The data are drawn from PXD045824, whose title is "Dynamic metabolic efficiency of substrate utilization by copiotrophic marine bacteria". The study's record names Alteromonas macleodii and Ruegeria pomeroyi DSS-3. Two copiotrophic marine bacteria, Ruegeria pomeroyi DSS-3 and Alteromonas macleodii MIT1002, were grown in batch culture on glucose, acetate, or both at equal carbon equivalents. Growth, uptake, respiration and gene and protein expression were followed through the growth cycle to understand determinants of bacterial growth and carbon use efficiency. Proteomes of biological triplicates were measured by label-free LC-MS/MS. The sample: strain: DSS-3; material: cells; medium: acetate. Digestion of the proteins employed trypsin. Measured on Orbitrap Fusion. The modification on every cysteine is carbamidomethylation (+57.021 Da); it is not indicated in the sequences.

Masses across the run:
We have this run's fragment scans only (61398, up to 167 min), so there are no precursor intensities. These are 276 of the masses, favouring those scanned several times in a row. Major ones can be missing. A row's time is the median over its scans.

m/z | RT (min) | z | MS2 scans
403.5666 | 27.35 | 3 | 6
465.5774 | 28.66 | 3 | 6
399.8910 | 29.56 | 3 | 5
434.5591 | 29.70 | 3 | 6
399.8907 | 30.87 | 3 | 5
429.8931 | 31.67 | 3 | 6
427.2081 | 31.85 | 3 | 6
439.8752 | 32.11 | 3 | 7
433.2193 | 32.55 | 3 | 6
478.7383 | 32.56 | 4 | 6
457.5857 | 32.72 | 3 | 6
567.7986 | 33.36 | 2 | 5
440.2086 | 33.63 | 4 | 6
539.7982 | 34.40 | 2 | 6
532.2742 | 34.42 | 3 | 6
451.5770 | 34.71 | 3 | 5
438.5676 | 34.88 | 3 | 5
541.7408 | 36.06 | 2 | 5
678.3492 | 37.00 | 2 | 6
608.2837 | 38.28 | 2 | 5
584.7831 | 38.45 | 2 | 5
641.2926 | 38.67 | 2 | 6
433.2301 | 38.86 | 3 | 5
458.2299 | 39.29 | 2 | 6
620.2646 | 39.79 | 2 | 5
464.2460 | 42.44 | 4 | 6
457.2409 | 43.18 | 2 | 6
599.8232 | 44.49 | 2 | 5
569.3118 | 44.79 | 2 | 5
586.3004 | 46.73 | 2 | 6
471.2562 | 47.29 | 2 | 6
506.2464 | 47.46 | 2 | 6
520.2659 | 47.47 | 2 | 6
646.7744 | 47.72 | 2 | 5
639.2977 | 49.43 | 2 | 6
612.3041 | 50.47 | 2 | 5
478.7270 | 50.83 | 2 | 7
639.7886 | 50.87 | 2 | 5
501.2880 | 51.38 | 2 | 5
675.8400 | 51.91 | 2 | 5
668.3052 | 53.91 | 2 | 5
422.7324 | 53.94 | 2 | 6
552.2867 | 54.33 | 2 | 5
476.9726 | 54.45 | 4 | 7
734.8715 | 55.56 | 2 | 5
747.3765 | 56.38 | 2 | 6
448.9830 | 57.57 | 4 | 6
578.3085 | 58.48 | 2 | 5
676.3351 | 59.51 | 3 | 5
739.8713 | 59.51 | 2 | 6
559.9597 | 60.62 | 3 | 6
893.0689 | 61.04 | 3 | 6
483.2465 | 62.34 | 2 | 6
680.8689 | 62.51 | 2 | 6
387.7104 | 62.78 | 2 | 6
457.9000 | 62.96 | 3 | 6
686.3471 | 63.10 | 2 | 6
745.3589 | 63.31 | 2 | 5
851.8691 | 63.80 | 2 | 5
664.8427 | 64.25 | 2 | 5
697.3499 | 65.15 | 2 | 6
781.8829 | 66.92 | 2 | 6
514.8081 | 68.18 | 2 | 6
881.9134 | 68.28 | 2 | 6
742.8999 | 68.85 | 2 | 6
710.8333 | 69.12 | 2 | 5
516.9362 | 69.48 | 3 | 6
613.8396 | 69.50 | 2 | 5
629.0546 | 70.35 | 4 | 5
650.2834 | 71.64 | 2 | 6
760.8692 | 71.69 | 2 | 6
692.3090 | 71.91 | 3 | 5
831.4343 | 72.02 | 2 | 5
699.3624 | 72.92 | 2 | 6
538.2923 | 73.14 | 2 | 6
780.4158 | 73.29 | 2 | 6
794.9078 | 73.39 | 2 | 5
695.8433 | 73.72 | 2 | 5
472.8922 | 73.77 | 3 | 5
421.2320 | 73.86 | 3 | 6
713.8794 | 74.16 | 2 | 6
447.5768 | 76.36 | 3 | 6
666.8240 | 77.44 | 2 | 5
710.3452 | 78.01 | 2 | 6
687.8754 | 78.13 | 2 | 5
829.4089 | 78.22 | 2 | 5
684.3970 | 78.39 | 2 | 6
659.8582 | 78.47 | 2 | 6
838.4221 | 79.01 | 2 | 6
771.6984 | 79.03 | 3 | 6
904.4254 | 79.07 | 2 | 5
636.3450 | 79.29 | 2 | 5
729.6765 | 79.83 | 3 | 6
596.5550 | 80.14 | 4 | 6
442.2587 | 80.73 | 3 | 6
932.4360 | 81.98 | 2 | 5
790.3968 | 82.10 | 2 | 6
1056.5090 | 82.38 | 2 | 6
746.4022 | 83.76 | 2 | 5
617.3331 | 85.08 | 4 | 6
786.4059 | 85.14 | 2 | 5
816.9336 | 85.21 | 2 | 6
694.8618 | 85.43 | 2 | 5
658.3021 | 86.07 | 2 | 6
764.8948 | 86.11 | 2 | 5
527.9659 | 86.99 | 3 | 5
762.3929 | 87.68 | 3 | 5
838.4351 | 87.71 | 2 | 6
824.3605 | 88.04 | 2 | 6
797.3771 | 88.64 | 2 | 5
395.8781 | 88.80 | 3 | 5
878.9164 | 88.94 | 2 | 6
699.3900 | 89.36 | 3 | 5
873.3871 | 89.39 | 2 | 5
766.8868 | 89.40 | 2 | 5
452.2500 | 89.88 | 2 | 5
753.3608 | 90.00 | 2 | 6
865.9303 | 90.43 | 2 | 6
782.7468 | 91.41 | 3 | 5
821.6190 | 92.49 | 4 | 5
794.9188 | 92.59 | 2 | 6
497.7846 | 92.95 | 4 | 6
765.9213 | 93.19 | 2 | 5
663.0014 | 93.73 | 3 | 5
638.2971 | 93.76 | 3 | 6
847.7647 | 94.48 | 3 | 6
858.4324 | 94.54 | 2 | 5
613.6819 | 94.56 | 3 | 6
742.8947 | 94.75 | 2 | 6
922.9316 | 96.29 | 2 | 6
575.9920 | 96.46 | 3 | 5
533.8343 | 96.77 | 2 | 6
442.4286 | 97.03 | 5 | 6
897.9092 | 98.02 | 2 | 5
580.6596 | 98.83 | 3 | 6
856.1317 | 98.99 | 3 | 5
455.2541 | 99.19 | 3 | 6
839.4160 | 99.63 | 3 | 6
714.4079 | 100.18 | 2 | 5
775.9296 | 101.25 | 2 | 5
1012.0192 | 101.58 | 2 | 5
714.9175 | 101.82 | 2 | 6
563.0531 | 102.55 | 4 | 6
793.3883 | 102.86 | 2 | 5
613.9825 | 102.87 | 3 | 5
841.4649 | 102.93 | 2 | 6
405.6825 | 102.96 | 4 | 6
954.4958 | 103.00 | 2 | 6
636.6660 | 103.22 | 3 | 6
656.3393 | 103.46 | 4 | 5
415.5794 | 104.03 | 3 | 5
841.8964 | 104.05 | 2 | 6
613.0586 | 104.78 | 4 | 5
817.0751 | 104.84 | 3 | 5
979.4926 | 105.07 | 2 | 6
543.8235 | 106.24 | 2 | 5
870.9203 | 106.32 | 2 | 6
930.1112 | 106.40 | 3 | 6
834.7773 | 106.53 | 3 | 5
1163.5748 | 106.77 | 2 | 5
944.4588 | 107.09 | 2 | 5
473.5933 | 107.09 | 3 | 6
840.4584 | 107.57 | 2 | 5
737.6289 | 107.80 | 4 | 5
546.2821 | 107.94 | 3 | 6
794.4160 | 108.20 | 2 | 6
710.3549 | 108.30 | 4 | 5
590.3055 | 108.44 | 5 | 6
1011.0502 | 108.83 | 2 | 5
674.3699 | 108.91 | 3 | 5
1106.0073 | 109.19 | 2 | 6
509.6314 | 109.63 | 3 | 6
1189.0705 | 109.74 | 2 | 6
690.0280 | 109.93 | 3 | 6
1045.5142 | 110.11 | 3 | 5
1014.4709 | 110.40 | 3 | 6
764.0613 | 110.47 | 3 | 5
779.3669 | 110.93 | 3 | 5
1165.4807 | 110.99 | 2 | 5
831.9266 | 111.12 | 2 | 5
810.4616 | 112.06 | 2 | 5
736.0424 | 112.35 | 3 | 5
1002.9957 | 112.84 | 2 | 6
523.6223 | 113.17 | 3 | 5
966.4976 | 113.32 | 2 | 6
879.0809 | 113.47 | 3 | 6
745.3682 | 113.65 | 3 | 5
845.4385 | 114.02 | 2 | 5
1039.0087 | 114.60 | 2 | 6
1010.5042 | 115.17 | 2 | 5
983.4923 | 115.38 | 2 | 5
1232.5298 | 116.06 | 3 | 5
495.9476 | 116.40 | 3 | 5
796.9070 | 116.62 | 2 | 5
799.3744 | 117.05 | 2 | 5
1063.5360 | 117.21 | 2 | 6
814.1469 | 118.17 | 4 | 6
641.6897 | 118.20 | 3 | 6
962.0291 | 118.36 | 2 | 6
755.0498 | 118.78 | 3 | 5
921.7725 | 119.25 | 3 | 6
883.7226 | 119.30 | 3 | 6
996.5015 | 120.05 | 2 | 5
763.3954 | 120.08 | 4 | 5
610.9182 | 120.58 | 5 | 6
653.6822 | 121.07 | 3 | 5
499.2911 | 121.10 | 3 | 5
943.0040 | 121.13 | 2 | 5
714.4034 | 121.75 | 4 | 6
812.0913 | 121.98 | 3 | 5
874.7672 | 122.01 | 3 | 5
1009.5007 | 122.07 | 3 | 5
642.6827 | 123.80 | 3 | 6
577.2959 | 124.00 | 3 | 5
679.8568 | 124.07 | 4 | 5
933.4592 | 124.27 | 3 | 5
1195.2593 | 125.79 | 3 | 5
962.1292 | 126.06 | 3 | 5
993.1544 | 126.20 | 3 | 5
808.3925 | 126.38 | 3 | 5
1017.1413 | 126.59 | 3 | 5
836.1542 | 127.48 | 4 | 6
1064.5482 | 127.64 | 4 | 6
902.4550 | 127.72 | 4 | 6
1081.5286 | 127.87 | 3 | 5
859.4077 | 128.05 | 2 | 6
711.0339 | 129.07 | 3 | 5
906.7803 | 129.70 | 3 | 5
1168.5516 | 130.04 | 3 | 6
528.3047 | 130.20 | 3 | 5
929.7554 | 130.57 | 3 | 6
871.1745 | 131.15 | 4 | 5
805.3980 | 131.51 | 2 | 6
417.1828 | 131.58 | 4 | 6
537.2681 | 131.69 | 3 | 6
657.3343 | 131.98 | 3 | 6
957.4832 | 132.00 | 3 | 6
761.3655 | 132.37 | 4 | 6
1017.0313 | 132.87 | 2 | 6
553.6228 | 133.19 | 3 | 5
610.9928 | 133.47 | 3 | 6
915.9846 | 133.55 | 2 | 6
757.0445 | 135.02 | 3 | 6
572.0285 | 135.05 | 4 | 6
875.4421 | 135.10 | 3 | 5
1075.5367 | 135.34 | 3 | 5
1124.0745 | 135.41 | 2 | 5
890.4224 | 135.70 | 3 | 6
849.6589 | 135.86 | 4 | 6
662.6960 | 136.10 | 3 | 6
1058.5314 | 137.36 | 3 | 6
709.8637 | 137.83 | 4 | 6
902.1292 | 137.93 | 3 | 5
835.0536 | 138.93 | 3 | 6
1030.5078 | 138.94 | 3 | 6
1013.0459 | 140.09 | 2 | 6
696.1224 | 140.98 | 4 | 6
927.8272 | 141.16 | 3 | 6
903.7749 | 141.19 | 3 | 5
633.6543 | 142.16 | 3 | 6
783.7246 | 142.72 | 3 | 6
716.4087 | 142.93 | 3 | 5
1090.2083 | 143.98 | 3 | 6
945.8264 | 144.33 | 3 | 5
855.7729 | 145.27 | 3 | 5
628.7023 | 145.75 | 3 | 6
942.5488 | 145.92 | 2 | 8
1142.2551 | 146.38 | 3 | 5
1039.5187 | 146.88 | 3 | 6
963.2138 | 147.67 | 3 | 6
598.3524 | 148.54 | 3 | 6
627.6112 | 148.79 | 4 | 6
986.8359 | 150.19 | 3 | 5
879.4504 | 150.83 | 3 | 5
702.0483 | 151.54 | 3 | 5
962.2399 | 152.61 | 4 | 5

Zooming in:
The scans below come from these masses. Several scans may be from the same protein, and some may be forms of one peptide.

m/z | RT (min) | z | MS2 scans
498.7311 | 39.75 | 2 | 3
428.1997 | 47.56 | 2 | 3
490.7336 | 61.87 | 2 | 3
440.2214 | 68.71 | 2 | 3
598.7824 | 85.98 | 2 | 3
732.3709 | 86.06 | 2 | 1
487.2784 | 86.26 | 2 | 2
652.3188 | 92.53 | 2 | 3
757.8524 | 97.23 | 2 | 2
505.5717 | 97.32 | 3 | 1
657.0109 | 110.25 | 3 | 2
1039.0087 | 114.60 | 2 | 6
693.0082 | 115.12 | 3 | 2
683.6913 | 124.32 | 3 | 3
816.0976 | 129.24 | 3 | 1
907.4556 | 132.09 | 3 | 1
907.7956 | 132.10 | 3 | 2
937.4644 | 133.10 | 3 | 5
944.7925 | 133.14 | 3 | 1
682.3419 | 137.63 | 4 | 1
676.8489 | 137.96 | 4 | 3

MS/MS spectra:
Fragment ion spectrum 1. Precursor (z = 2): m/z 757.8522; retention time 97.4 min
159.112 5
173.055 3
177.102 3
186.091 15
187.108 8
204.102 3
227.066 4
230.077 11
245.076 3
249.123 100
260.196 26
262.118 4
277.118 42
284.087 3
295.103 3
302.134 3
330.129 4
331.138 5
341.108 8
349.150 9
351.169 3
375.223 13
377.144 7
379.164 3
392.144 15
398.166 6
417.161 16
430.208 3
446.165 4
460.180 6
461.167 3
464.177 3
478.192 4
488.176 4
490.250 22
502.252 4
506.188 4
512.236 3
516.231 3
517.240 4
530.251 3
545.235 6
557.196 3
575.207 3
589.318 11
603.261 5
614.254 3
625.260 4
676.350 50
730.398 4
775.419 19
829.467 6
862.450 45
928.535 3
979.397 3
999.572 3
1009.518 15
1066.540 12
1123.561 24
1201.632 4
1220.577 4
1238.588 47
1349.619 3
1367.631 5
Assignment: FEDGGFSVSVDDIK
Estimated probability: 99%
Alternatives: none close
Fragment ions: 159.112 = int. SV-CO | 173.055 = int. DG | 187.108 = int. SV | 227.066 = int. ED-H2O | 230.077 = int. DGG | 245.076 = int. ED | 249.123 = a2+ | 260.196 = y2+ | 262.118 = int. GGF | 277.118 = b2+ | 302.134 = int. SVD | 330.129 = int. VDD | 349.150 = int. GGFS | 375.223 = y3+ | 377.144 = int. DGGF | 392.144 = b3+ | 417.161 = int. SVDD | 478.192 = a5+ | 488.176 = b5-H2O+ | 490.250 = y4+ | 506.188 = b5+ | 589.318 = y5+ | 676.350 = y6+ | 775.419 = y7+ | 862.450 = y8+ | 1009.518 = y9+ | 1066.540 = y10+ | 1123.561 = y11+ | 1220.577 = y12-H2O+ | 1238.588 = y12+ | 1349.619 = y13-H2O+ | 1367.631 = y13+

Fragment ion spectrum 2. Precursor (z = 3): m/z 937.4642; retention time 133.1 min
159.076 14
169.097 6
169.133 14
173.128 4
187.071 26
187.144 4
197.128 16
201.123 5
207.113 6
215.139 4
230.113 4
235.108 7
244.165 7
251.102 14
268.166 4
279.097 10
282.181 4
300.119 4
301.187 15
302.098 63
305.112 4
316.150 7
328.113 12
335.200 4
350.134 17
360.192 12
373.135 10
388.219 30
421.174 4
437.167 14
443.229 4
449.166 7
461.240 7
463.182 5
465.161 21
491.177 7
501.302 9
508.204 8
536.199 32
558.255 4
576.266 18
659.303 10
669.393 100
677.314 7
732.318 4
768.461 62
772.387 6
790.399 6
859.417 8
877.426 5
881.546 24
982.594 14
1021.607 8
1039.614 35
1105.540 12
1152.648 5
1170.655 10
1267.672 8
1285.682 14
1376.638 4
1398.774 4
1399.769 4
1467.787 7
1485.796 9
Assignment: DADYAPVYTDTLSLDMGTIVPAISGPK
Estimated probability: 99%
Alternatives: none close
Fragment ions: 159.076 = a2+ | 169.097 = int. AP | 169.133 = int. PV-CO | 173.128 = int. LS-CO | 187.071 = b2+ | 187.144 = int. TL-CO | 197.128 = int. PV | 201.123 = int. LS | 207.113 = int. YA-CO | 215.139 = int. TL | 235.108 = int. YA | 244.165 = y2+ | 251.102 = int. DY-CO | 268.166 = int. APV | 279.097 = int. DY | 282.181 = int. PAI | 301.187 = y3+ | 302.098 = b3+ | 316.150 = int. SLD | 335.200 = y7++ | 350.134 = int. ADY | 360.192 = int. PVY | 388.219 = y4+ | 421.174 = int. ADYA | 437.167 = a4+ | 461.240 = int. PVYT | 465.161 = b4+ | 501.302 = y5+ | 508.204 = a5+ | 536.199 = b5+ | 576.266 = int. PVYTD | 669.393 = y7+ | 677.314 = int. PVYTDT | 732.318 = b7+ | 768.461 = y8+ | 881.546 = y9+ | 982.594 = y10+ | 1021.607 = y11-H2O+ | 1039.614 = y11+ | 1152.648 = y12-H2O+ | 1170.655 = y12+ | 1267.672 = y13-H2O+ | 1285.682 = y13+ | 1398.774 = y14+ | 1399.769 = y14+ 13C | 1467.787 = y15-H2O+ | 1485.796 = y15+

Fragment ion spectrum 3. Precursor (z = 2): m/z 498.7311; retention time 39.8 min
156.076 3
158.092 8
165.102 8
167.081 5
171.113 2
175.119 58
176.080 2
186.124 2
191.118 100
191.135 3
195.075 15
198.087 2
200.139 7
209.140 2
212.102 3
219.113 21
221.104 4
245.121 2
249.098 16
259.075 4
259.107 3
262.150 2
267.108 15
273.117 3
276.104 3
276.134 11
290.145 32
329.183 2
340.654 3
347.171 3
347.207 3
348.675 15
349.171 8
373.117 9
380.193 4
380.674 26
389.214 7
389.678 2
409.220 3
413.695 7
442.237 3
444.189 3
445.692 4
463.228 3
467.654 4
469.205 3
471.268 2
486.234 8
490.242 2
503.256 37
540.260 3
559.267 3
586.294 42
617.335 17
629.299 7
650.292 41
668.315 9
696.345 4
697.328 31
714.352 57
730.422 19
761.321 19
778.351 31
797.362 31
Assignment: AFQM[+15.9949]NVDR
Estimated probability: 99%
Alternatives: none close
Fragment ions: 158.092 = y1-NH3+ | 175.119 = y1+ | 191.118 = a2+ | 219.113 = b2+ | 273.117 = y2-NH3+ | 276.134 = int. FQ | 290.145 = y2+ | 347.171 = b3+ | 380.674 = y6-H2O++ | 389.214 = y3+ | 389.678 = y6++ | 486.234 = y4-NH3+ | 503.256 = y4+ | 586.294 = y5-CH4SO+ | 650.292 = y5+ | 714.352 = y6-CH4SO+ | 761.321 = y6-NH3+ | 778.351 = y6+

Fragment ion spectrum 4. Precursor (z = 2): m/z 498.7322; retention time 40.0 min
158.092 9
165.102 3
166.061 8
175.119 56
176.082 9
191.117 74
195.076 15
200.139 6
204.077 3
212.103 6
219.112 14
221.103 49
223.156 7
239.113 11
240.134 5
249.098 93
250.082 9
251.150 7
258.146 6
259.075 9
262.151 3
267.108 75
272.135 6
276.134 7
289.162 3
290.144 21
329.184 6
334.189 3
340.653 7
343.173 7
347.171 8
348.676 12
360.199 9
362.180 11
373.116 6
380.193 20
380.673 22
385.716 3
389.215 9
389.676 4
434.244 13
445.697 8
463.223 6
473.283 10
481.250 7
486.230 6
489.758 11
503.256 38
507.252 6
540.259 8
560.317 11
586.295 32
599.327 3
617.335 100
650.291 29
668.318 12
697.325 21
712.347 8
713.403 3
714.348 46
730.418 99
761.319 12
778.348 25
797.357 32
Same precursor as scan 3 and at about the same time. Shared peaks include that scan's b3+, y1+, y2+, y3+, y4+, y5+, y6+ and y6++.
Assignment: AFQM[+15.9949]NVDR
Estimated probability: 99%
Alternatives: none close
Fragment ions: 158.092 = y1-NH3+ | 175.119 = y1+ | 191.117 = a2+ | 219.112 = b2+ | 272.135 = y2-H2O+ | 290.144 = y2+ | 347.171 = b3+ | 380.673 = y6-H2O++ | 389.215 = y3+ | 389.676 = y6++ | 486.230 = y4-NH3+ | 503.256 = y4+ | 586.295 = y5-CH4SO+ | 650.291 = y5+ | 714.348 = y6-CH4SO+ | 761.319 = y6-NH3+ | 778.348 = y6+
Looks chimeric with: EHLGSIANR (2+, m/z 498.76): 267.108 = b2+ | 289.162 = y2+ | 360.199 = y3+ | 380.193 = b3+ | 473.283 = y4+ | 560.317 = y5+ | 617.335 = y6+ | 730.418 = y7+

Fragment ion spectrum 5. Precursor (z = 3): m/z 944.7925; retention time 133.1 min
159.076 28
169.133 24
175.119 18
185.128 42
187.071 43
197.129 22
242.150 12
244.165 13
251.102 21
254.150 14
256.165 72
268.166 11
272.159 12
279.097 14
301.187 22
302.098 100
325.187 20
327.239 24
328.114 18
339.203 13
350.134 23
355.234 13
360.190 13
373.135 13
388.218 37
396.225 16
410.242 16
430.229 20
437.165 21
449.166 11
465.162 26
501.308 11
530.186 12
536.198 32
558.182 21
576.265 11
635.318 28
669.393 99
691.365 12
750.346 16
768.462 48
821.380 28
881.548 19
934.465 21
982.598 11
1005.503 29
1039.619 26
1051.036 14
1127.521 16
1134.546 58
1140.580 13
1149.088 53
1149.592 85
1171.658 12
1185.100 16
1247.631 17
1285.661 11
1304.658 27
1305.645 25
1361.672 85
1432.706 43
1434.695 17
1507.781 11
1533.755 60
Relative to scan 2, this peptide measures about 21.98 Da heavier. Recurring here: scan 2's y3+, y4+, y5+, y7+, y8+, y9+, y10+ and y11+. Shifted by that mass: scan 2's y15+ to 1507.781.
Assignment: DADYAPVYTDTLSLDMGTIVPAISGPK with a sodium ion in place of a proton (+21.982 Da); the site is not settled
Estimated probability: 90%
Alternatives: none close
Fragment ions: 159.076 = a2+ | 187.071 = b2+ | 242.150 = y5-H2O++ | 244.165 = y2+ | 254.150 = int. GTI-H2O | 268.166 = int. APV | 272.159 = int. GTI | 301.187 = y3+ | 302.098 = b3+ | 350.134 = int. ADY | 360.190 = int. PVY | 388.218 = y4+ | 437.165 = a4+ | 465.162 = b4+ | 501.308 = y5+ | 536.198 = b5+ | 576.265 = int. PVYTD | 669.393 = y7+ | 768.462 = y8+ | 881.548 = y9+ | 982.598 = y10+ | 1039.619 = y11+ | 1051.036 = y20++ | 1140.580 = y22-NH3++ | 1149.088 = y22++ | 1149.592 = y22++ 13C | 1507.781 = y15+

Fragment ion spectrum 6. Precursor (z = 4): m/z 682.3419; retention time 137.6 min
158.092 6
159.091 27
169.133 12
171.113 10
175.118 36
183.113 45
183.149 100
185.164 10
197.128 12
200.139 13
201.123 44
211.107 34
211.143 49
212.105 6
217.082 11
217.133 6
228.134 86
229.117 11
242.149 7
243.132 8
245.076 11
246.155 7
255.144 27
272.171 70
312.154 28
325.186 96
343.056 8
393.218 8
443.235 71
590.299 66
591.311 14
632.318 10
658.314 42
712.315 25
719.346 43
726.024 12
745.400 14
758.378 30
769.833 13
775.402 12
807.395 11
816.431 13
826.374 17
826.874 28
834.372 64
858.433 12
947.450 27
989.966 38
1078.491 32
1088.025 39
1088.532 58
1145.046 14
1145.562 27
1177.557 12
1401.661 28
Assignment: INPLNPVDLVIDHSVMIDEFGNPR with a sodium ion in place of a proton (+21.982 Da) (unlocalised)
Estimated probability: 90%
Alternatives: none close
Fragment ions: 158.092 = y1-NH3+ | 169.133 = int. PV-CO | 175.118 = y1+ | 183.149 = int. PL-CO | 197.128 = int. PV | 200.139 = a2+ | 201.123 = int. DL-CO | 211.107 = b2-NH3+ | 211.143 = int. PL | 217.082 = int. DE-CO | 228.134 = b2+ | 229.117 = int. DL | 245.076 = int. DE | 255.144 = y2-NH3+ | 272.171 = y2+ | 312.154 = int. PVD | 325.186 = b3+ | 443.235 = y4+ | 590.299 = y5+ | 719.346 = y6+ | 769.833 = y13++ | 775.402 = b14++ | 816.431 = b15-NH3++ | 826.374 = y14++ | 826.874 = y14++ 13C | 834.372 = y7+ | 947.450 = y8+ | 989.966 = y17++ | 1078.491 = y9+ | 1088.025 = y19++ | 1088.532 = y19++ 13C | 1145.046 = y20++ | 1177.557 = y10+ | 1401.661 = y12+

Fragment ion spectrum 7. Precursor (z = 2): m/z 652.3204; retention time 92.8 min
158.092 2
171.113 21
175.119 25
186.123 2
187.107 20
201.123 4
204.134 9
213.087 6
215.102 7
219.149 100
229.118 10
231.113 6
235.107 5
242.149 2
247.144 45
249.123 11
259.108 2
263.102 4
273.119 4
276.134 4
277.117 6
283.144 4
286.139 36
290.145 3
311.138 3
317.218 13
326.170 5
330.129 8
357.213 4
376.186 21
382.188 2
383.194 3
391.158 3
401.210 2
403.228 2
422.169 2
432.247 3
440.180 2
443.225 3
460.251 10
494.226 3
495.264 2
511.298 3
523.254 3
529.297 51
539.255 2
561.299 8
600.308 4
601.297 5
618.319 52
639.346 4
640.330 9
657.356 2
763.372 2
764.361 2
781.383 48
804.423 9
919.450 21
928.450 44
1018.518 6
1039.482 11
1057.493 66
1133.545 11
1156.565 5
Assignment: FVEFYGTGLDR
Estimated probability: 99%
Alternatives: none close
Fragment ions: 158.092 = y1-NH3+ | 171.113 = int. GL | 175.119 = y1+ | 201.123 = int. VE-CO | 219.149 = a2+ | 229.118 = int. VE | 247.144 = b2+ | 249.123 = int. EF-CO | 259.108 = int. EF-H2O | 273.119 = y2-NH3+ | 277.117 = int. EF | 283.144 = int. FY-CO | 286.139 = int. GLD | 290.145 = y2+ | 311.138 = int. FY | 376.186 = b3+ | 382.188 = y7-H2O++ | 403.228 = y3+ | 422.169 = int. EFY-H2O | 440.180 = int. EFY | 443.225 = y4-NH3+ | 460.251 = y4+ | 523.254 = b4+ | 561.299 = y5+ | 600.308 = y6-H2O+ | 601.297 = y6-NH3+ | 618.319 = y6+ | 763.372 = y7-H2O+ | 764.361 = y7-NH3+ | 781.383 = y7+ | 928.450 = y8+ | 1039.482 = y9-H2O+ | 1057.493 = y9+ | 1156.565 = y10+

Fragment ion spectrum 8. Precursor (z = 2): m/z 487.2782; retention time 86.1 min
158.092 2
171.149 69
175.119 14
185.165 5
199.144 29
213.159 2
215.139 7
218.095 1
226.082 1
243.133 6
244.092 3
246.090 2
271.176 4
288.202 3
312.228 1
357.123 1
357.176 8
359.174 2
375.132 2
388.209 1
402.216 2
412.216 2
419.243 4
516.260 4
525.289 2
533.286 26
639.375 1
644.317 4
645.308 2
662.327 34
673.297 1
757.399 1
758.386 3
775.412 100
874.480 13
Assignment: VVLENMLR
Estimated probability: 99%
Alternatives: none close
Fragment ions: 158.092 = y1-NH3+ | 171.149 = a2+ | 175.119 = y1+ | 185.165 = int. VL-CO | 199.144 = b2+ | 213.159 = int. VL | 215.139 = int. LE-CO | 218.095 = int. NM-CO | 226.082 = int. EN-H2O | 243.133 = int. LE | 244.092 = int. EN | 246.090 = int. NM | 271.176 = y2-NH3+ | 288.202 = y2+ | 312.228 = b3+ | 357.123 = int. ENM-H2O | 357.176 = int. LEN | 359.174 = int. NML | 375.132 = int. ENM | 388.209 = y6++ | 402.216 = y3-NH3+ | 419.243 = y3+ | 516.260 = y4-NH3+ | 533.286 = y4+ | 644.317 = y5-H2O+ | 662.327 = y5+ | 757.399 = y6-H2O+ | 758.386 = y6-NH3+ | 775.412 = y6+ | 874.480 = y7+

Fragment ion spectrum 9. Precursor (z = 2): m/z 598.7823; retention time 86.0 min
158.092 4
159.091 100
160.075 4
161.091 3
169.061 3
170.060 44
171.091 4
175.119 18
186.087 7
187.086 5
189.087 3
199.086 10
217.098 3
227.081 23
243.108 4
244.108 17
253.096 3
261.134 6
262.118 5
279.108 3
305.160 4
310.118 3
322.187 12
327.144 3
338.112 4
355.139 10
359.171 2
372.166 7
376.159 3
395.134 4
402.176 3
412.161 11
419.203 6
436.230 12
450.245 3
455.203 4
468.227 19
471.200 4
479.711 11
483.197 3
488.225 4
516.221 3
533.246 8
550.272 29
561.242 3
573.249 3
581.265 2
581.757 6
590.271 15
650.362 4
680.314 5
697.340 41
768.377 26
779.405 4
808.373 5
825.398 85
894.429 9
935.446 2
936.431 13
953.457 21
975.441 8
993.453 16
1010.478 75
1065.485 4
Assignment: WGQGAFNNFR
Estimated probability: 99%
Alternatives: none close
Fragment ions: 158.092 = y1-NH3+ | 159.091 = imm W | 175.119 = y1+ | 186.087 = int. GQ | 243.108 = int. GQG | 244.108 = b2+ | 262.118 = int. FN | 305.160 = y2-NH3+ | 322.187 = y2+ | 355.139 = b3-NH3+ | 372.166 = b3+ | 376.159 = int. FNN | 412.161 = b4-NH3+ | 419.203 = y3-NH3+ | 436.230 = y3+ | 483.197 = b5-NH3+ | 533.246 = y4-NH3+ | 550.272 = y4+ | 590.271 = precursor-NH3++ | 680.314 = y5-NH3+ | 697.340 = y5+ | 768.377 = y6+ | 808.373 = y7-NH3+ | 825.398 = y7+ | 936.431 = y8-NH3+ | 953.457 = y8+ | 993.453 = y9-NH3+ | 1010.478 = y9+
Looks chimeric with: TSIDESIAGFR (2+, m/z 598.30): 189.087 = b2+ | 450.245 = y4+ | 650.362 = y6+ | 779.405 = y7+ | 894.429 = y8+

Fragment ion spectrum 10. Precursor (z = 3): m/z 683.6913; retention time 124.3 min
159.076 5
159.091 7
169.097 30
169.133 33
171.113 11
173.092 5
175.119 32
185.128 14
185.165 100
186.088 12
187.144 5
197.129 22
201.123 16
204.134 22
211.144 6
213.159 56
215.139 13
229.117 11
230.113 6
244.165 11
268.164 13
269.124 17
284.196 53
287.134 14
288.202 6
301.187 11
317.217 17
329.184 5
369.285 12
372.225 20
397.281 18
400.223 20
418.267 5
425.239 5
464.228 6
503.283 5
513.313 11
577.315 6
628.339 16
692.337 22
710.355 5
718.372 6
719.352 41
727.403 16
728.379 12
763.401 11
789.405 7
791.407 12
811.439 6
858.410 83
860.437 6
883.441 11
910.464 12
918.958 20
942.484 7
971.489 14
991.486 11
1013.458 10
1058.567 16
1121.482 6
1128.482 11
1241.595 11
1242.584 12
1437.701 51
Assignment: VLMQDFTGVPAVVDLAAM[+15.9949]R
Estimated probability: 90%
Alternatives: none close
Fragment ions: 175.119 = y1+ | 185.165 = a2+ | 213.159 = b2+ | 268.164 = int. VPA | 464.228 = y4+ | 513.313 = y5-CH4SO+ | 577.315 = y5+ | 628.339 = y6-CH4SO+ | 692.337 = y6+ | 789.405 = y15++ | 791.407 = y7+ | 918.958 = y17++ | 991.486 = b9+ | 1058.567 = y10+

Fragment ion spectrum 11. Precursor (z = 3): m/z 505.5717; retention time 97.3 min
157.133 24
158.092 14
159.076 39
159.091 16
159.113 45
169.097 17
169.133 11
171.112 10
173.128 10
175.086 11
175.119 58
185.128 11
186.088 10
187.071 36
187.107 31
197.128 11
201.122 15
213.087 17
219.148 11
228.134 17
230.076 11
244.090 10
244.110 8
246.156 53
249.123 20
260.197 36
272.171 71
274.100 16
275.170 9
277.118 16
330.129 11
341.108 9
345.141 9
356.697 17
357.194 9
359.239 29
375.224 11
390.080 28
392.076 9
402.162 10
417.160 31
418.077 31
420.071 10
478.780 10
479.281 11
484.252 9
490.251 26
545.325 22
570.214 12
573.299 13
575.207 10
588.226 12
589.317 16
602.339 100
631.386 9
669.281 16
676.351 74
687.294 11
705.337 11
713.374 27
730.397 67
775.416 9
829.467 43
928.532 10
Same neutral mass as scan 1, at another charge and at about the same time. The peaks in common include scan 1's b2+, y2+, y3+, y4+, y5+, y6+ and y7+.
Assignment: FEDGGFSVSVDDIK
Estimated probability: 90%
Alternatives: none close
Fragment ions: 249.123 = a2+ | 260.197 = y2+ | 277.118 = b2+ | 375.224 = y3+ | 490.251 = y4+ | 589.317 = y5+ | 676.351 = y6+ | 775.416 = y7+
Looks chimeric with: GEGASDAVVQGWLAR (3+, m/z 505.92): 175.119 = y1+ | 187.071 = b2+ | 244.090 = b3+ | 246.156 = y2+ | 359.239 = y3+ | 402.162 = b5+ | 588.226 = b7+ | 602.339 = y5+ | 687.294 = b8+ | 730.397 = y6+ | 829.467 = y7+ | 928.532 = y8+

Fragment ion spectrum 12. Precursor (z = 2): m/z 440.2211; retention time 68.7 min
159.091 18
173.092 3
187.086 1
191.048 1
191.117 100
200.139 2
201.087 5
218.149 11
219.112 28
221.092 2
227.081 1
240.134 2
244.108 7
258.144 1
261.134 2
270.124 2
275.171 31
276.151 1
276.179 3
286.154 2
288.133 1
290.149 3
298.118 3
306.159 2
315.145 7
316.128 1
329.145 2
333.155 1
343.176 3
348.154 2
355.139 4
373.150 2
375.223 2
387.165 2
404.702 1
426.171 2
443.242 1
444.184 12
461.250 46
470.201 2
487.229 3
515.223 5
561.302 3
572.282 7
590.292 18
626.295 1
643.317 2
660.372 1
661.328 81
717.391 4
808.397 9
Assignment: AFAEWGAK
Estimated probability: 99%
Alternatives: none close
Fragment ions: 159.091 = imm W | 173.092 = int. AE-CO | 191.117 = a2+ | 200.139 = y2-H2O+ | 201.087 = int. AE | 218.149 = y2+ | 219.112 = b2+ | 244.108 = int. WG | 258.144 = y3-NH3+ | 275.171 = y3+ | 288.133 = int. EW-CO | 290.149 = b3+ | 298.118 = int. EW-H2O | 315.145 = int. WGA | 316.128 = int. EW | 348.154 = int. FAE | 355.139 = int. EWG-H2O | 373.150 = int. EWG | 387.165 = int. AEW | 404.702 = y7++ | 443.242 = y4-H2O+ | 444.184 = int. AEWG | 461.250 = y4+ | 572.282 = y5-H2O+ | 590.292 = y5+ | 643.317 = y6-H2O+ | 661.328 = y6+ | 808.397 = y7+

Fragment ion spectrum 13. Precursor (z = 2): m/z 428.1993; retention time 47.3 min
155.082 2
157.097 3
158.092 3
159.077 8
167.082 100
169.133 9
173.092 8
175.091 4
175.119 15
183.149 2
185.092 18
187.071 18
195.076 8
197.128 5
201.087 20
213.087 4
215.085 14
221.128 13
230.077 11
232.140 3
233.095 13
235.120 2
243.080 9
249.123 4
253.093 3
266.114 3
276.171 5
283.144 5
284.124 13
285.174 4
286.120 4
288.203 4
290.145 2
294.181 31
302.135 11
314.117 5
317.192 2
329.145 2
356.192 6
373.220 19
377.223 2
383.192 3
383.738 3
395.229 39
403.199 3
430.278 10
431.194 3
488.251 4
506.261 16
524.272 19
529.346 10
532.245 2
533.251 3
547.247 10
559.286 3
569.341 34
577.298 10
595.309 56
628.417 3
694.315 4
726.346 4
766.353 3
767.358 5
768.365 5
Assignment: EMAETFK
Estimated probability: 99%
Alternatives: none close
Fragment ions: 233.095 = a2+ | 243.080 = b2-H2O+ | 276.171 = y2-H2O+ | 284.124 = int. AET-H2O | 294.181 = y2+ | 302.135 = int. AET | 314.117 = b3-H2O+ | 395.229 = y3+ | 506.261 = y4-H2O+ | 524.272 = y4+ | 577.298 = y5-H2O+ | 595.309 = y5+ | 726.346 = y6+

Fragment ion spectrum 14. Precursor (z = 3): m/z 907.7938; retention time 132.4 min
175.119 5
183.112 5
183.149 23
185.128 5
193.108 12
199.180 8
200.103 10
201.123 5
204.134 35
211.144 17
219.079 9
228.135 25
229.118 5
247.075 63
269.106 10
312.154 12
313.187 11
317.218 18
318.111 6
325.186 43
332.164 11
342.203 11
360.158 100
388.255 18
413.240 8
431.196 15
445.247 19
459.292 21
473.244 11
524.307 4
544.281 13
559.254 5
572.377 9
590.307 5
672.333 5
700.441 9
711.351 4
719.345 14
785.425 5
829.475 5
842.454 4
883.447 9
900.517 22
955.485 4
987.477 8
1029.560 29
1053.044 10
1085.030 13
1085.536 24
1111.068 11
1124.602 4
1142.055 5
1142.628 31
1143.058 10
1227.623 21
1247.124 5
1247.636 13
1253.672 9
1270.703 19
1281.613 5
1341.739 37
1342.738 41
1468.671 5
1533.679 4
Assignment: INPLNPVDLVIDHSVM[+15.9949]IDEFGNPR via the M+1 peak
Estimated probability: 80%
Alternatives: none close
Fragment ions: 175.119 = y1+ | 228.135 = b2+ | 325.186 = b3+ | 590.307 = y5+ | 719.345 = y6+ | 1085.030 = y19++ | 1085.536 = y19++ 13C | 1142.055 = y20++ | 1247.124 = y22++ | 1468.671 = y13-CH4SO+

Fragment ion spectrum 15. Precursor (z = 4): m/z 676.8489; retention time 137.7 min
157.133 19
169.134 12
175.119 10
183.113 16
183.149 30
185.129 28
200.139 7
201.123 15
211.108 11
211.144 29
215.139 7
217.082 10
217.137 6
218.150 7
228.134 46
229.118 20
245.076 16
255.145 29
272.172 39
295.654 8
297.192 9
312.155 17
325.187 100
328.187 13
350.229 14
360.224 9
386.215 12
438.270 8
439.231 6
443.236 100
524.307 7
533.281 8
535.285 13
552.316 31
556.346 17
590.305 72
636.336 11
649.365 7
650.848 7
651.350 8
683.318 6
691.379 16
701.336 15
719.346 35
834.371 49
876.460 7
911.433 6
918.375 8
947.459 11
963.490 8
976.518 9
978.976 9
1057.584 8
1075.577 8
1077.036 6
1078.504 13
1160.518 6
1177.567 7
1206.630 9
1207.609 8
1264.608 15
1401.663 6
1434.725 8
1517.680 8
Against scan 6, this peptide measures about 21.97 Da lighter. Recurring here: scan 6's y4+, y5+, y6+, y7+, y8+, y9+, y10+ and y12+. Moved by the same mass, divided by the ion's charge: that scan's y17++ to 978.976, y19++ to 1077.036.
Assignment: INPLNPVDLVIDHSVMIDEFGNPR
Estimated probability: 99%
Alternatives: none close
Fragment ions: 175.119 = y1+ | 183.149 = int. PL-CO | 200.139 = a2+ | 201.123 = int. DL-CO | 211.108 = b2-NH3+ | 211.144 = int. PL | 217.082 = int. DE-CO | 228.134 = b2+ | 229.118 = int. DL | 245.076 = int. DE | 255.145 = y2-NH3+ | 272.172 = y2+ | 295.654 = y5++ | 297.192 = a3+ | 312.155 = int. PVD | 325.187 = b3+ | 328.187 = int. VDL | 386.215 = y3+ | 438.270 = b4+ | 439.231 = int. NPLN | 443.236 = y4+ | 524.307 = int. PVDLV | 535.285 = b5-NH3+ | 552.316 = b5+ | 590.305 = y5+ | 636.336 = int. PLNPVD | 649.365 = b6+ | 701.336 = y12++ | 719.346 = y6+ | 834.371 = y7+ | 947.459 = y8+ | 978.976 = y17++ | 1077.036 = y19++ | 1078.504 = y9+ | 1177.567 = y10+ | 1264.608 = y11+ | 1401.663 = y12+

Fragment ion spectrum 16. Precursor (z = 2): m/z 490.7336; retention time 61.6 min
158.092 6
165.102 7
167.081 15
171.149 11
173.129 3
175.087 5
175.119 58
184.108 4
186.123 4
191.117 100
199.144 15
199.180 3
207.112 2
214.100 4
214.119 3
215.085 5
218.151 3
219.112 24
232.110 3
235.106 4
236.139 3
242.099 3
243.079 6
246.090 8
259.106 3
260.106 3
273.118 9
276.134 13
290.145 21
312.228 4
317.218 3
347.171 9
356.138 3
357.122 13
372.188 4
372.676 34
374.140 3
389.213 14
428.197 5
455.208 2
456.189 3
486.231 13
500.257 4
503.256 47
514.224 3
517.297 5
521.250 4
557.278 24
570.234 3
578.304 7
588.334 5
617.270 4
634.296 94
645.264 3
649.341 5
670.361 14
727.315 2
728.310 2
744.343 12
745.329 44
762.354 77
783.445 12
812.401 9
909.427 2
Compared with scan 3, this peptide measures about 16.00 Da lighter. Shared peaks include scan 3's b2+, b3+, y1+, y2+, y3+ and y4+. Moved by the same mass: that scan's y5+ to 634.296, y6+ to 762.354.
Assignment: AFQMNVDR
Estimated probability: 99%
Alternatives: none close
Fragment ions: 158.092 = y1-NH3+ | 175.119 = y1+ | 186.123 = int. NV-CO | 191.117 = a2+ | 214.119 = int. NV | 219.112 = b2+ | 232.110 = int. QM-CO | 246.090 = int. MN | 260.106 = int. QM | 273.118 = y2-NH3+ | 276.134 = int. FQ | 290.145 = y2+ | 347.171 = b3+ | 372.188 = y3-NH3+ | 372.676 = y6-H2O++ | 389.213 = y3+ | 486.231 = y4-NH3+ | 503.256 = y4+ | 617.270 = y5-NH3+ | 634.296 = y5+ | 744.343 = y6-H2O+ | 745.329 = y6-NH3+ | 762.354 = y6+ | 909.427 = y7+
Looks chimeric with: VVILGGGPNR (2+, m/z 491.29): 199.144 = b2+ | 312.228 = b3+ | 500.257 = y5+ | 557.278 = y6+ | 670.361 = y7+ | 783.445 = y8+

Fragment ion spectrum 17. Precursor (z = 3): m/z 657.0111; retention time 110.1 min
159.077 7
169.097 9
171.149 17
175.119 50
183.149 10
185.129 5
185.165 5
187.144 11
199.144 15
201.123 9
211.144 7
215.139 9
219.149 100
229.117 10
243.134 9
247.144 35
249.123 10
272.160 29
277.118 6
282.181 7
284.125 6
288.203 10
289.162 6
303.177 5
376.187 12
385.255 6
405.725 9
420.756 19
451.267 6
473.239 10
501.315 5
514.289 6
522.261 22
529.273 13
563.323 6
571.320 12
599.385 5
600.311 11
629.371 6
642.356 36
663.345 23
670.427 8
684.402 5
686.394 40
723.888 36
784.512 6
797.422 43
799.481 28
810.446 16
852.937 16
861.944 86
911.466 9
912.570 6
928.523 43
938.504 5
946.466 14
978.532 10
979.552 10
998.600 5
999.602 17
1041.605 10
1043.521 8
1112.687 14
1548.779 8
Relative to scan 7, the neutral mass is about 665.39 Da heavier. Recurring here: scan 7's b2+, b3+ and y1+.
Assignment: FVEFYGTGLDRLPLADR
Estimated probability: 99%
Alternatives: none close
Fragment ions: 175.119 = y1+ | 183.149 = int. LP-CO | 185.129 = int. LA | 201.123 = int. VE-CO | 211.144 = int. LP | 219.149 = a2+ | 229.117 = int. VE | 247.144 = b2+ | 249.123 = int. EF-CO | 277.118 = int. EF | 282.181 = int. PLA | 376.187 = b3+ | 420.756 = y7++ | 563.323 = y10++ | 571.320 = y5+ | 642.356 = y12++ | 684.402 = y6+ | 723.888 = y13++ | 797.422 = y14++ | 852.937 = y15-H2O++ | 861.944 = y15++ | 938.504 = y8-NH3+
Looks chimeric with: TGLIELGQALAAR (2+, m/z 656.88): 159.077 = b2+ | 272.160 = b3+ | 501.315 = y5+ | 514.289 = b5+ | 629.371 = y6+ | 686.394 = y7+ | 799.481 = y8+ | 928.523 = y9+ | 1041.605 = y10+

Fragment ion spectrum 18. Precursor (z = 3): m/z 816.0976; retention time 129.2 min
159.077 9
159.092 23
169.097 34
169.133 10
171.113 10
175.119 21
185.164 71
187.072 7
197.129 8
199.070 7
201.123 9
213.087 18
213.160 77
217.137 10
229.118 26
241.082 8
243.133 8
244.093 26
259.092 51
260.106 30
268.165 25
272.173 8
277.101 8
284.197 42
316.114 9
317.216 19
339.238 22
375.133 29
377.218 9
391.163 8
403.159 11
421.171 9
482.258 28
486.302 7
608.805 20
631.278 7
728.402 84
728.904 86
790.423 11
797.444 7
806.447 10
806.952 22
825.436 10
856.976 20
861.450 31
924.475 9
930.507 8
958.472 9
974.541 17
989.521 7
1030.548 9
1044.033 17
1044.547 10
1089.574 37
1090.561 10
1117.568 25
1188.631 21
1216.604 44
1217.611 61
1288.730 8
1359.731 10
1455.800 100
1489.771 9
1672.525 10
Compared with scan 10, this peptide measures about 397.22 Da heavier. Recurring here: scan 10's b2+. Moved by the same mass: scan 10's y4+ to 861.450 (y8+ here), y5+ to 974.541 (y9+ here), y6+ to 1089.574 (y10+ here), y7+ to 1188.631 (y11+ here), y10+ to 1455.800 (y14+ here).
Assignment: VLMQDFTGVPAVVDLAAMRDGIK
Estimated probability: 99%
Alternatives: none close
Fragment ions: 185.164 = a2+ | 213.160 = b2+ | 268.165 = int. VPA | 317.216 = y3+ | 375.133 = int. MQD | 391.163 = int. QDF | 421.171 = int. DFTG | 482.258 = int. PAVVD | 728.402 = y14++ | 728.904 = y14++ 13C | 790.423 = y7+ | 797.444 = y16-H2O++ | 806.447 = y16++ | 856.976 = y17++ | 861.450 = y8+ | 930.507 = y18++ | 974.541 = y9+ | 1089.574 = y10+ | 1117.568 = y21++ | 1188.631 = y11+ | 1455.800 = y14+

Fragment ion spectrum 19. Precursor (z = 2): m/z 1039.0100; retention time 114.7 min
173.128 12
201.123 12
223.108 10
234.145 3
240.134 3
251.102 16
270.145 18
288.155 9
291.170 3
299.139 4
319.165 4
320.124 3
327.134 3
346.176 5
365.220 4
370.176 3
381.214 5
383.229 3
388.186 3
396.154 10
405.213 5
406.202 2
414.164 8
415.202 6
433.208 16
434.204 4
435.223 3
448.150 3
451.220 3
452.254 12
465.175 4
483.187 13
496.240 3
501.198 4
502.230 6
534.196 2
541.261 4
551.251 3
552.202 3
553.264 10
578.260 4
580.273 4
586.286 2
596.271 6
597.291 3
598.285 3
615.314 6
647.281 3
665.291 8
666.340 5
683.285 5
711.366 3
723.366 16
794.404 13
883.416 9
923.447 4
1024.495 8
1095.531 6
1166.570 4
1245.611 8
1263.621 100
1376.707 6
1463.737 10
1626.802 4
Assignment: SISYYSIPAATEAGLGDFSK
Estimated probability: 99%
Alternatives: none close
Fragment ions: 173.128 = a2+ | 201.123 = b2+ | 223.108 = int. SY-CO | 234.145 = y2+ | 240.134 = int. PAA | 251.102 = int. SY | 270.145 = b3-H2O+ | 288.155 = b3+ | 299.139 = int. YY-CO | 320.124 = int. GDF | 327.134 = int. YY | 381.214 = y3+ | 396.154 = int. SYY-H2O | 414.164 = int. SYY | 433.208 = b4-H2O+ | 451.220 = b4+ | 496.240 = y4+ | 501.198 = int. SYYS | 541.261 = int. PAATEA | 553.264 = y5+ | 596.271 = b5-H2O+ | 666.340 = y6+ | 723.366 = y7+ | 794.404 = y8+ | 923.447 = y9+ | 1024.495 = y10+ | 1095.531 = y11+ | 1166.570 = y12+ | 1245.611 = y13-H2O+ | 1263.621 = y13+ | 1376.707 = y14+ | 1463.737 = y15+ | 1626.802 = y16+

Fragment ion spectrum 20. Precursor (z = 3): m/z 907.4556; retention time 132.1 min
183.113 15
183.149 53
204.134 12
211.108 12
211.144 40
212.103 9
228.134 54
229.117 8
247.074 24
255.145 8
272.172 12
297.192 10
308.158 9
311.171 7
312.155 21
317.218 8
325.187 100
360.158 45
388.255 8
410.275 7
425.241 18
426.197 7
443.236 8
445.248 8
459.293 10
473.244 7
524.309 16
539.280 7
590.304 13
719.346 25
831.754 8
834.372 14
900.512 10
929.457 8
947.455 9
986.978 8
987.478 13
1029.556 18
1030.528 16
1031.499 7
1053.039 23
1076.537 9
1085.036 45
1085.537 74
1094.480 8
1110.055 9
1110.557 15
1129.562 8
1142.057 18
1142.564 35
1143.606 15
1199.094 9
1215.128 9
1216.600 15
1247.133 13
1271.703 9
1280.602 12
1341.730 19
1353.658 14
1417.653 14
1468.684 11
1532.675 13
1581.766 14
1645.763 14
Relative to scan 15, the neutral mass is about 15.98 Da heavier. Recurring here: that scan's b2+, b3+, y2+, y4+, y5+, y6+, y7+ and y8+. Moved by the same mass, divided by the ion's charge: scan 15's y11+ to 1280.602, y12+ to 1417.653, y17++ to 986.978, y19++ to 1085.036.
Assignment: INPLNPVDLVIDHSVM[+15.9949]IDEFGNPR
Estimated probability: 90%
Alternatives: none close
Fragment ions: 183.149 = int. PL-CO | 211.108 = b2-NH3+ | 211.144 = int. PL | 212.103 = int. NP | 228.134 = b2+ | 229.117 = int. DL | 255.145 = y2-NH3+ | 272.172 = y2+ | 297.192 = a3+ | 308.158 = b3-NH3+ | 311.171 = int. NPV | 312.155 = int. PVD | 325.187 = b3+ | 425.241 = int. PVDL | 426.197 = int. NPVD | 443.236 = y4+ | 524.309 = int. PVDLV | 590.304 = y5+ | 719.346 = y6+ | 831.754 = y22+++ | 834.372 = y7+ | 929.457 = y16++ | 947.455 = y8+ | 986.978 = y17++ | 987.478 = y17++ 13C | 1053.039 = y19-CH4SO++ | 1085.036 = y19++ | 1085.537 = y19++ 13C | 1110.055 = y20-CH4SO++ | 1110.557 = y20-CH4SO++ 13C | 1129.562 = y10-CH4SO+ | 1142.057 = y20++ | 1142.564 = y20++ 13C | 1215.128 = y22-CH4SO++ | 1216.600 = b22-NH3++ | 1247.133 = y22++ | 1280.602 = y11+ | 1353.658 = y12-CH4SO+ | 1417.653 = y12+ | 1468.684 = y13-CH4SO+ | 1532.675 = y13+ | 1581.766 = y14-CH4SO+ | 1645.763 = y14+
Looks chimeric with: MDLIAQLEAEQIAALGK (2+, m/z 907.49): 204.134 = y2+ | 247.074 = b2+ | 317.218 = y3+ | 360.158 = b3+ | 388.255 = y4+ | 459.293 = y5+ | 473.244 = b4+ | 900.512 = y9+ | 1029.556 = y10+ | 1341.730 = y13+

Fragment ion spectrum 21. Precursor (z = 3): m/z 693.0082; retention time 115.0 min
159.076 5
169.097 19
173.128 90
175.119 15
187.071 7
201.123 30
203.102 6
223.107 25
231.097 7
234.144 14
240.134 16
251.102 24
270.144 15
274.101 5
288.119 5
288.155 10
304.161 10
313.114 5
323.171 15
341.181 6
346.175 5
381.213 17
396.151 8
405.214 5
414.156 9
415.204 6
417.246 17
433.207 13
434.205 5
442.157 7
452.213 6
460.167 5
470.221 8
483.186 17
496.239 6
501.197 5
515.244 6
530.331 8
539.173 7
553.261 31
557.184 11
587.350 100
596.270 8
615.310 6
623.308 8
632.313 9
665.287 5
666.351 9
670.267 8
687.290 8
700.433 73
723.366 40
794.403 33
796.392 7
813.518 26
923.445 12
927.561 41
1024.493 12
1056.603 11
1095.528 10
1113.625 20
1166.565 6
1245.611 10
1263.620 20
Same neutral mass as scan 19, at another charge and at about the same time. The peaks in common include scan 19's y5+, y7+, y8+, y9+, y10+, y11+, y12+ and y13+.
Assignment: SISYYSIPAATEAGLGDFSK
Estimated probability: 99%
Alternatives: none close
Fragment ions: 169.097 = int. PA | 173.128 = a2+ | 201.123 = b2+ | 203.102 = int. TE-CO | 223.107 = int. SY-CO | 231.097 = int. TE | 234.144 = y2+ | 240.134 = int. PAA | 251.102 = int. SY | 270.144 = b3-H2O+ | 288.155 = b3+ | 341.181 = int. PAAT | 381.213 = y3+ | 433.207 = b4-H2O+ | 470.221 = int. PAATE | 496.239 = y4+ | 501.197 = int. SYYS | 553.261 = y5+ | 596.270 = b5-H2O+ | 623.308 = y13-H2O++ | 632.313 = y13++ | 723.366 = y7+ | 794.403 = y8+ | 796.392 = b7-H2O+ | 923.445 = y9+ | 1024.493 = y10+ | 1095.528 = y11+ | 1166.565 = y12+ | 1245.611 = y13-H2O+ | 1263.620 = y13+

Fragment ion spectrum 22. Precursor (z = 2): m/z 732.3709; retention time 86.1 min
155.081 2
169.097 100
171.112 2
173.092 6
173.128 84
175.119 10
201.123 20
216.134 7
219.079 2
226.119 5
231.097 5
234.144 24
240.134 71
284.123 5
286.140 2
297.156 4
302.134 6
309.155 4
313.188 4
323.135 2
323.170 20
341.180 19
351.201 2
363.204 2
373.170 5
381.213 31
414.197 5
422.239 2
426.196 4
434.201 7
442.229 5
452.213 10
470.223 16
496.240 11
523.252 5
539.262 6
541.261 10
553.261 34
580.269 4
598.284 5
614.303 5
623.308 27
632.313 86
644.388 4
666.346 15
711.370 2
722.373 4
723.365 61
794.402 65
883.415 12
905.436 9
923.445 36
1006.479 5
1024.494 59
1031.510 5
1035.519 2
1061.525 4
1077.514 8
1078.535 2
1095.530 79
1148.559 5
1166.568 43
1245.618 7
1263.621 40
Compared with scan 21, the neutral mass is about 613.28 Da lighter. Shared peaks include that scan's y7+, y8+, y9+, y10+, y11+, y12+, y13+ and y13++.
Assignment: SIPAATEAGLGDFSK
Estimated probability: 99%
Alternatives: none close
Fragment ions: 155.081 = int. AT-H2O | 169.097 = int. PA | 171.112 = int. GL | 173.092 = int. AT | 173.128 = a2+ | 201.123 = b2+ | 216.134 = y2-H2O+ | 231.097 = int. TE | 234.144 = y2+ | 240.134 = int. PAA | 284.123 = int. ATE-H2O | 286.140 = int. LGD | 302.134 = int. ATE | 341.180 = int. PAAT | 351.201 = b4-H2O+ | 363.204 = y3-H2O+ | 373.170 = int. AATE | 381.213 = y3+ | 422.239 = b5-H2O+ | 470.223 = int. PAATE | 496.240 = y4+ | 539.262 = y11-H2O++ | 541.261 = int. PAATEA | 553.261 = y5+ | 623.308 = y13-H2O++ | 632.313 = y13++ | 666.346 = y6+ | 723.365 = y7+ | 794.402 = y8+ | 905.436 = y9-H2O+ | 923.445 = y9+ | 1006.479 = y10-H2O+ | 1024.494 = y10+ | 1077.514 = y11-H2O+ | 1095.530 = y11+ | 1148.559 = y12-H2O+ | 1166.568 = y12+ | 1245.618 = y13-H2O+ | 1263.621 = y13+

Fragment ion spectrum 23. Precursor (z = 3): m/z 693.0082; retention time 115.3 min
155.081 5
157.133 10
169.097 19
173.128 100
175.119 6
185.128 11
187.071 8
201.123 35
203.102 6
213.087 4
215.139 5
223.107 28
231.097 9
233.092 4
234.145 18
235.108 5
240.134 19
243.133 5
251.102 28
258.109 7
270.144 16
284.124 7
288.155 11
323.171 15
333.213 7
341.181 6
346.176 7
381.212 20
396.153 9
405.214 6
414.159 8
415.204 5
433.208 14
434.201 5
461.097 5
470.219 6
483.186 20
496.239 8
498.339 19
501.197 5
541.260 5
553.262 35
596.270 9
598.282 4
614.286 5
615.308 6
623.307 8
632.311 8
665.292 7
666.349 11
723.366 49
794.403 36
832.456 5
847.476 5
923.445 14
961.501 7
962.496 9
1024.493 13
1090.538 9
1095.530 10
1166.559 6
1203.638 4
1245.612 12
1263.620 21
Same precursor as scan 21 and at about the same time. Recurring here: that scan's y7+, y8+, y9+, y10+, y11+, y12+, y13+ and y13++.
Assignment: SISYYSIPAATEAGLGDFSK
Estimated probability: 99%
Alternatives: none close
Fragment ions: 169.097 = int. PA | 173.128 = a2+ | 201.123 = b2+ | 203.102 = int. TE-CO | 213.087 = int. TE-H2O | 223.107 = int. SY-CO | 231.097 = int. TE | 233.092 = int. SY-H2O | 234.145 = y2+ | 235.108 = int. FS | 240.134 = int. PAA | 251.102 = int. SY | 258.109 = int. EAG | 270.144 = b3-H2O+ | 288.155 = b3+ | 341.181 = int. PAAT | 381.212 = y3+ | 433.208 = b4-H2O+ | 496.239 = y4+ | 501.197 = int. SYYS | 541.260 = int. PAATEA | 553.262 = y5+ | 596.270 = b5-H2O+ | 614.286 = b5+ | 623.307 = y13-H2O++ | 632.311 = y13++ | 666.349 = y6+ | 723.366 = y7+ | 794.403 = y8+ | 923.445 = y9+ | 1024.493 = y10+ | 1095.530 = y11+ | 1166.559 = y12+ | 1245.612 = y13-H2O+ | 1263.620 = y13+

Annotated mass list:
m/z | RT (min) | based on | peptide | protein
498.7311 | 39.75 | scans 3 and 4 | AFQM[+15.9949]NVDR | acnA
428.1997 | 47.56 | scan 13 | EMAETFK | acnA
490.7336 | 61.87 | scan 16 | AFQMNVDR | acnA
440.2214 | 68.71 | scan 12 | AFAEWGAK | acnA
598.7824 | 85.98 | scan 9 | WGQGAFNNFR | acnA
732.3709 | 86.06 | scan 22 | SIPAATEAGLGDFSK | acnA
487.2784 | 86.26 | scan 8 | VVLENMLR | acnA
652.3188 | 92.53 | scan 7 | FVEFYGTGLDR | acnA
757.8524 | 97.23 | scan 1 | FEDGGFSVSVDDIK | acnA
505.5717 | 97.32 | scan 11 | FEDGGFSVSVDDIK | acnA
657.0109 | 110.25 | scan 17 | FVEFYGTGLDRLPLADR | acnA
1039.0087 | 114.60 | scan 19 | SISYYSIPAATEAGLGDFSK | acnA
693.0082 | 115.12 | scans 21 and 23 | SISYYSIPAATEAGLGDFSK | acnA
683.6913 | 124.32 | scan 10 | VLMQDFTGVPAVVDLAAM[+15.9949]R | acnA
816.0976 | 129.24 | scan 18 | VLMQDFTGVPAVVDLAAMRDGIK | acnA
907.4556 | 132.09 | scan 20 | INPLNPVDLVIDHSVM[+15.9949]IDEFGNPR | acnA
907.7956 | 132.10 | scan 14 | INPLNPVDLVIDHSVM[+15.9949]IDEFGNPR via the M+1 peak (uncertain) | acnA, if the peptide is right
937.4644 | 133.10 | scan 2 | DADYAPVYTDTLSLDMGTIVPAISGPK | acnA
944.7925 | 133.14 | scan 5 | DADYAPVYTDTLSLDMGTIVPAISGPK with a sodium ion in place of a proton (+21.982 Da); the site is not settled | acnA
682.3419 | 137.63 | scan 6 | INPLNPVDLVIDHSVMIDEFGNPR with a sodium ion in place of a proton (+21.982 Da); the site is not settled | acnA
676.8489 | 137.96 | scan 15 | INPLNPVDLVIDHSVMIDEFGNPR | acnA

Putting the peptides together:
- Scans 1, 2, 3, 4, 5, 6, 7, 8, 9, 10, 11, 12, 13, 15, 16, 17, 18, 19, 20, 21, 22 and 23: 14 peptides of Aconitate hydratase (acnA, Q5LR20). These scans cover residues 22-41, 48-77, 92-114, 123-154, 168-177, 291-307, 359-385 and 403-409 of its 896 residues. Scan 14 may belong here too.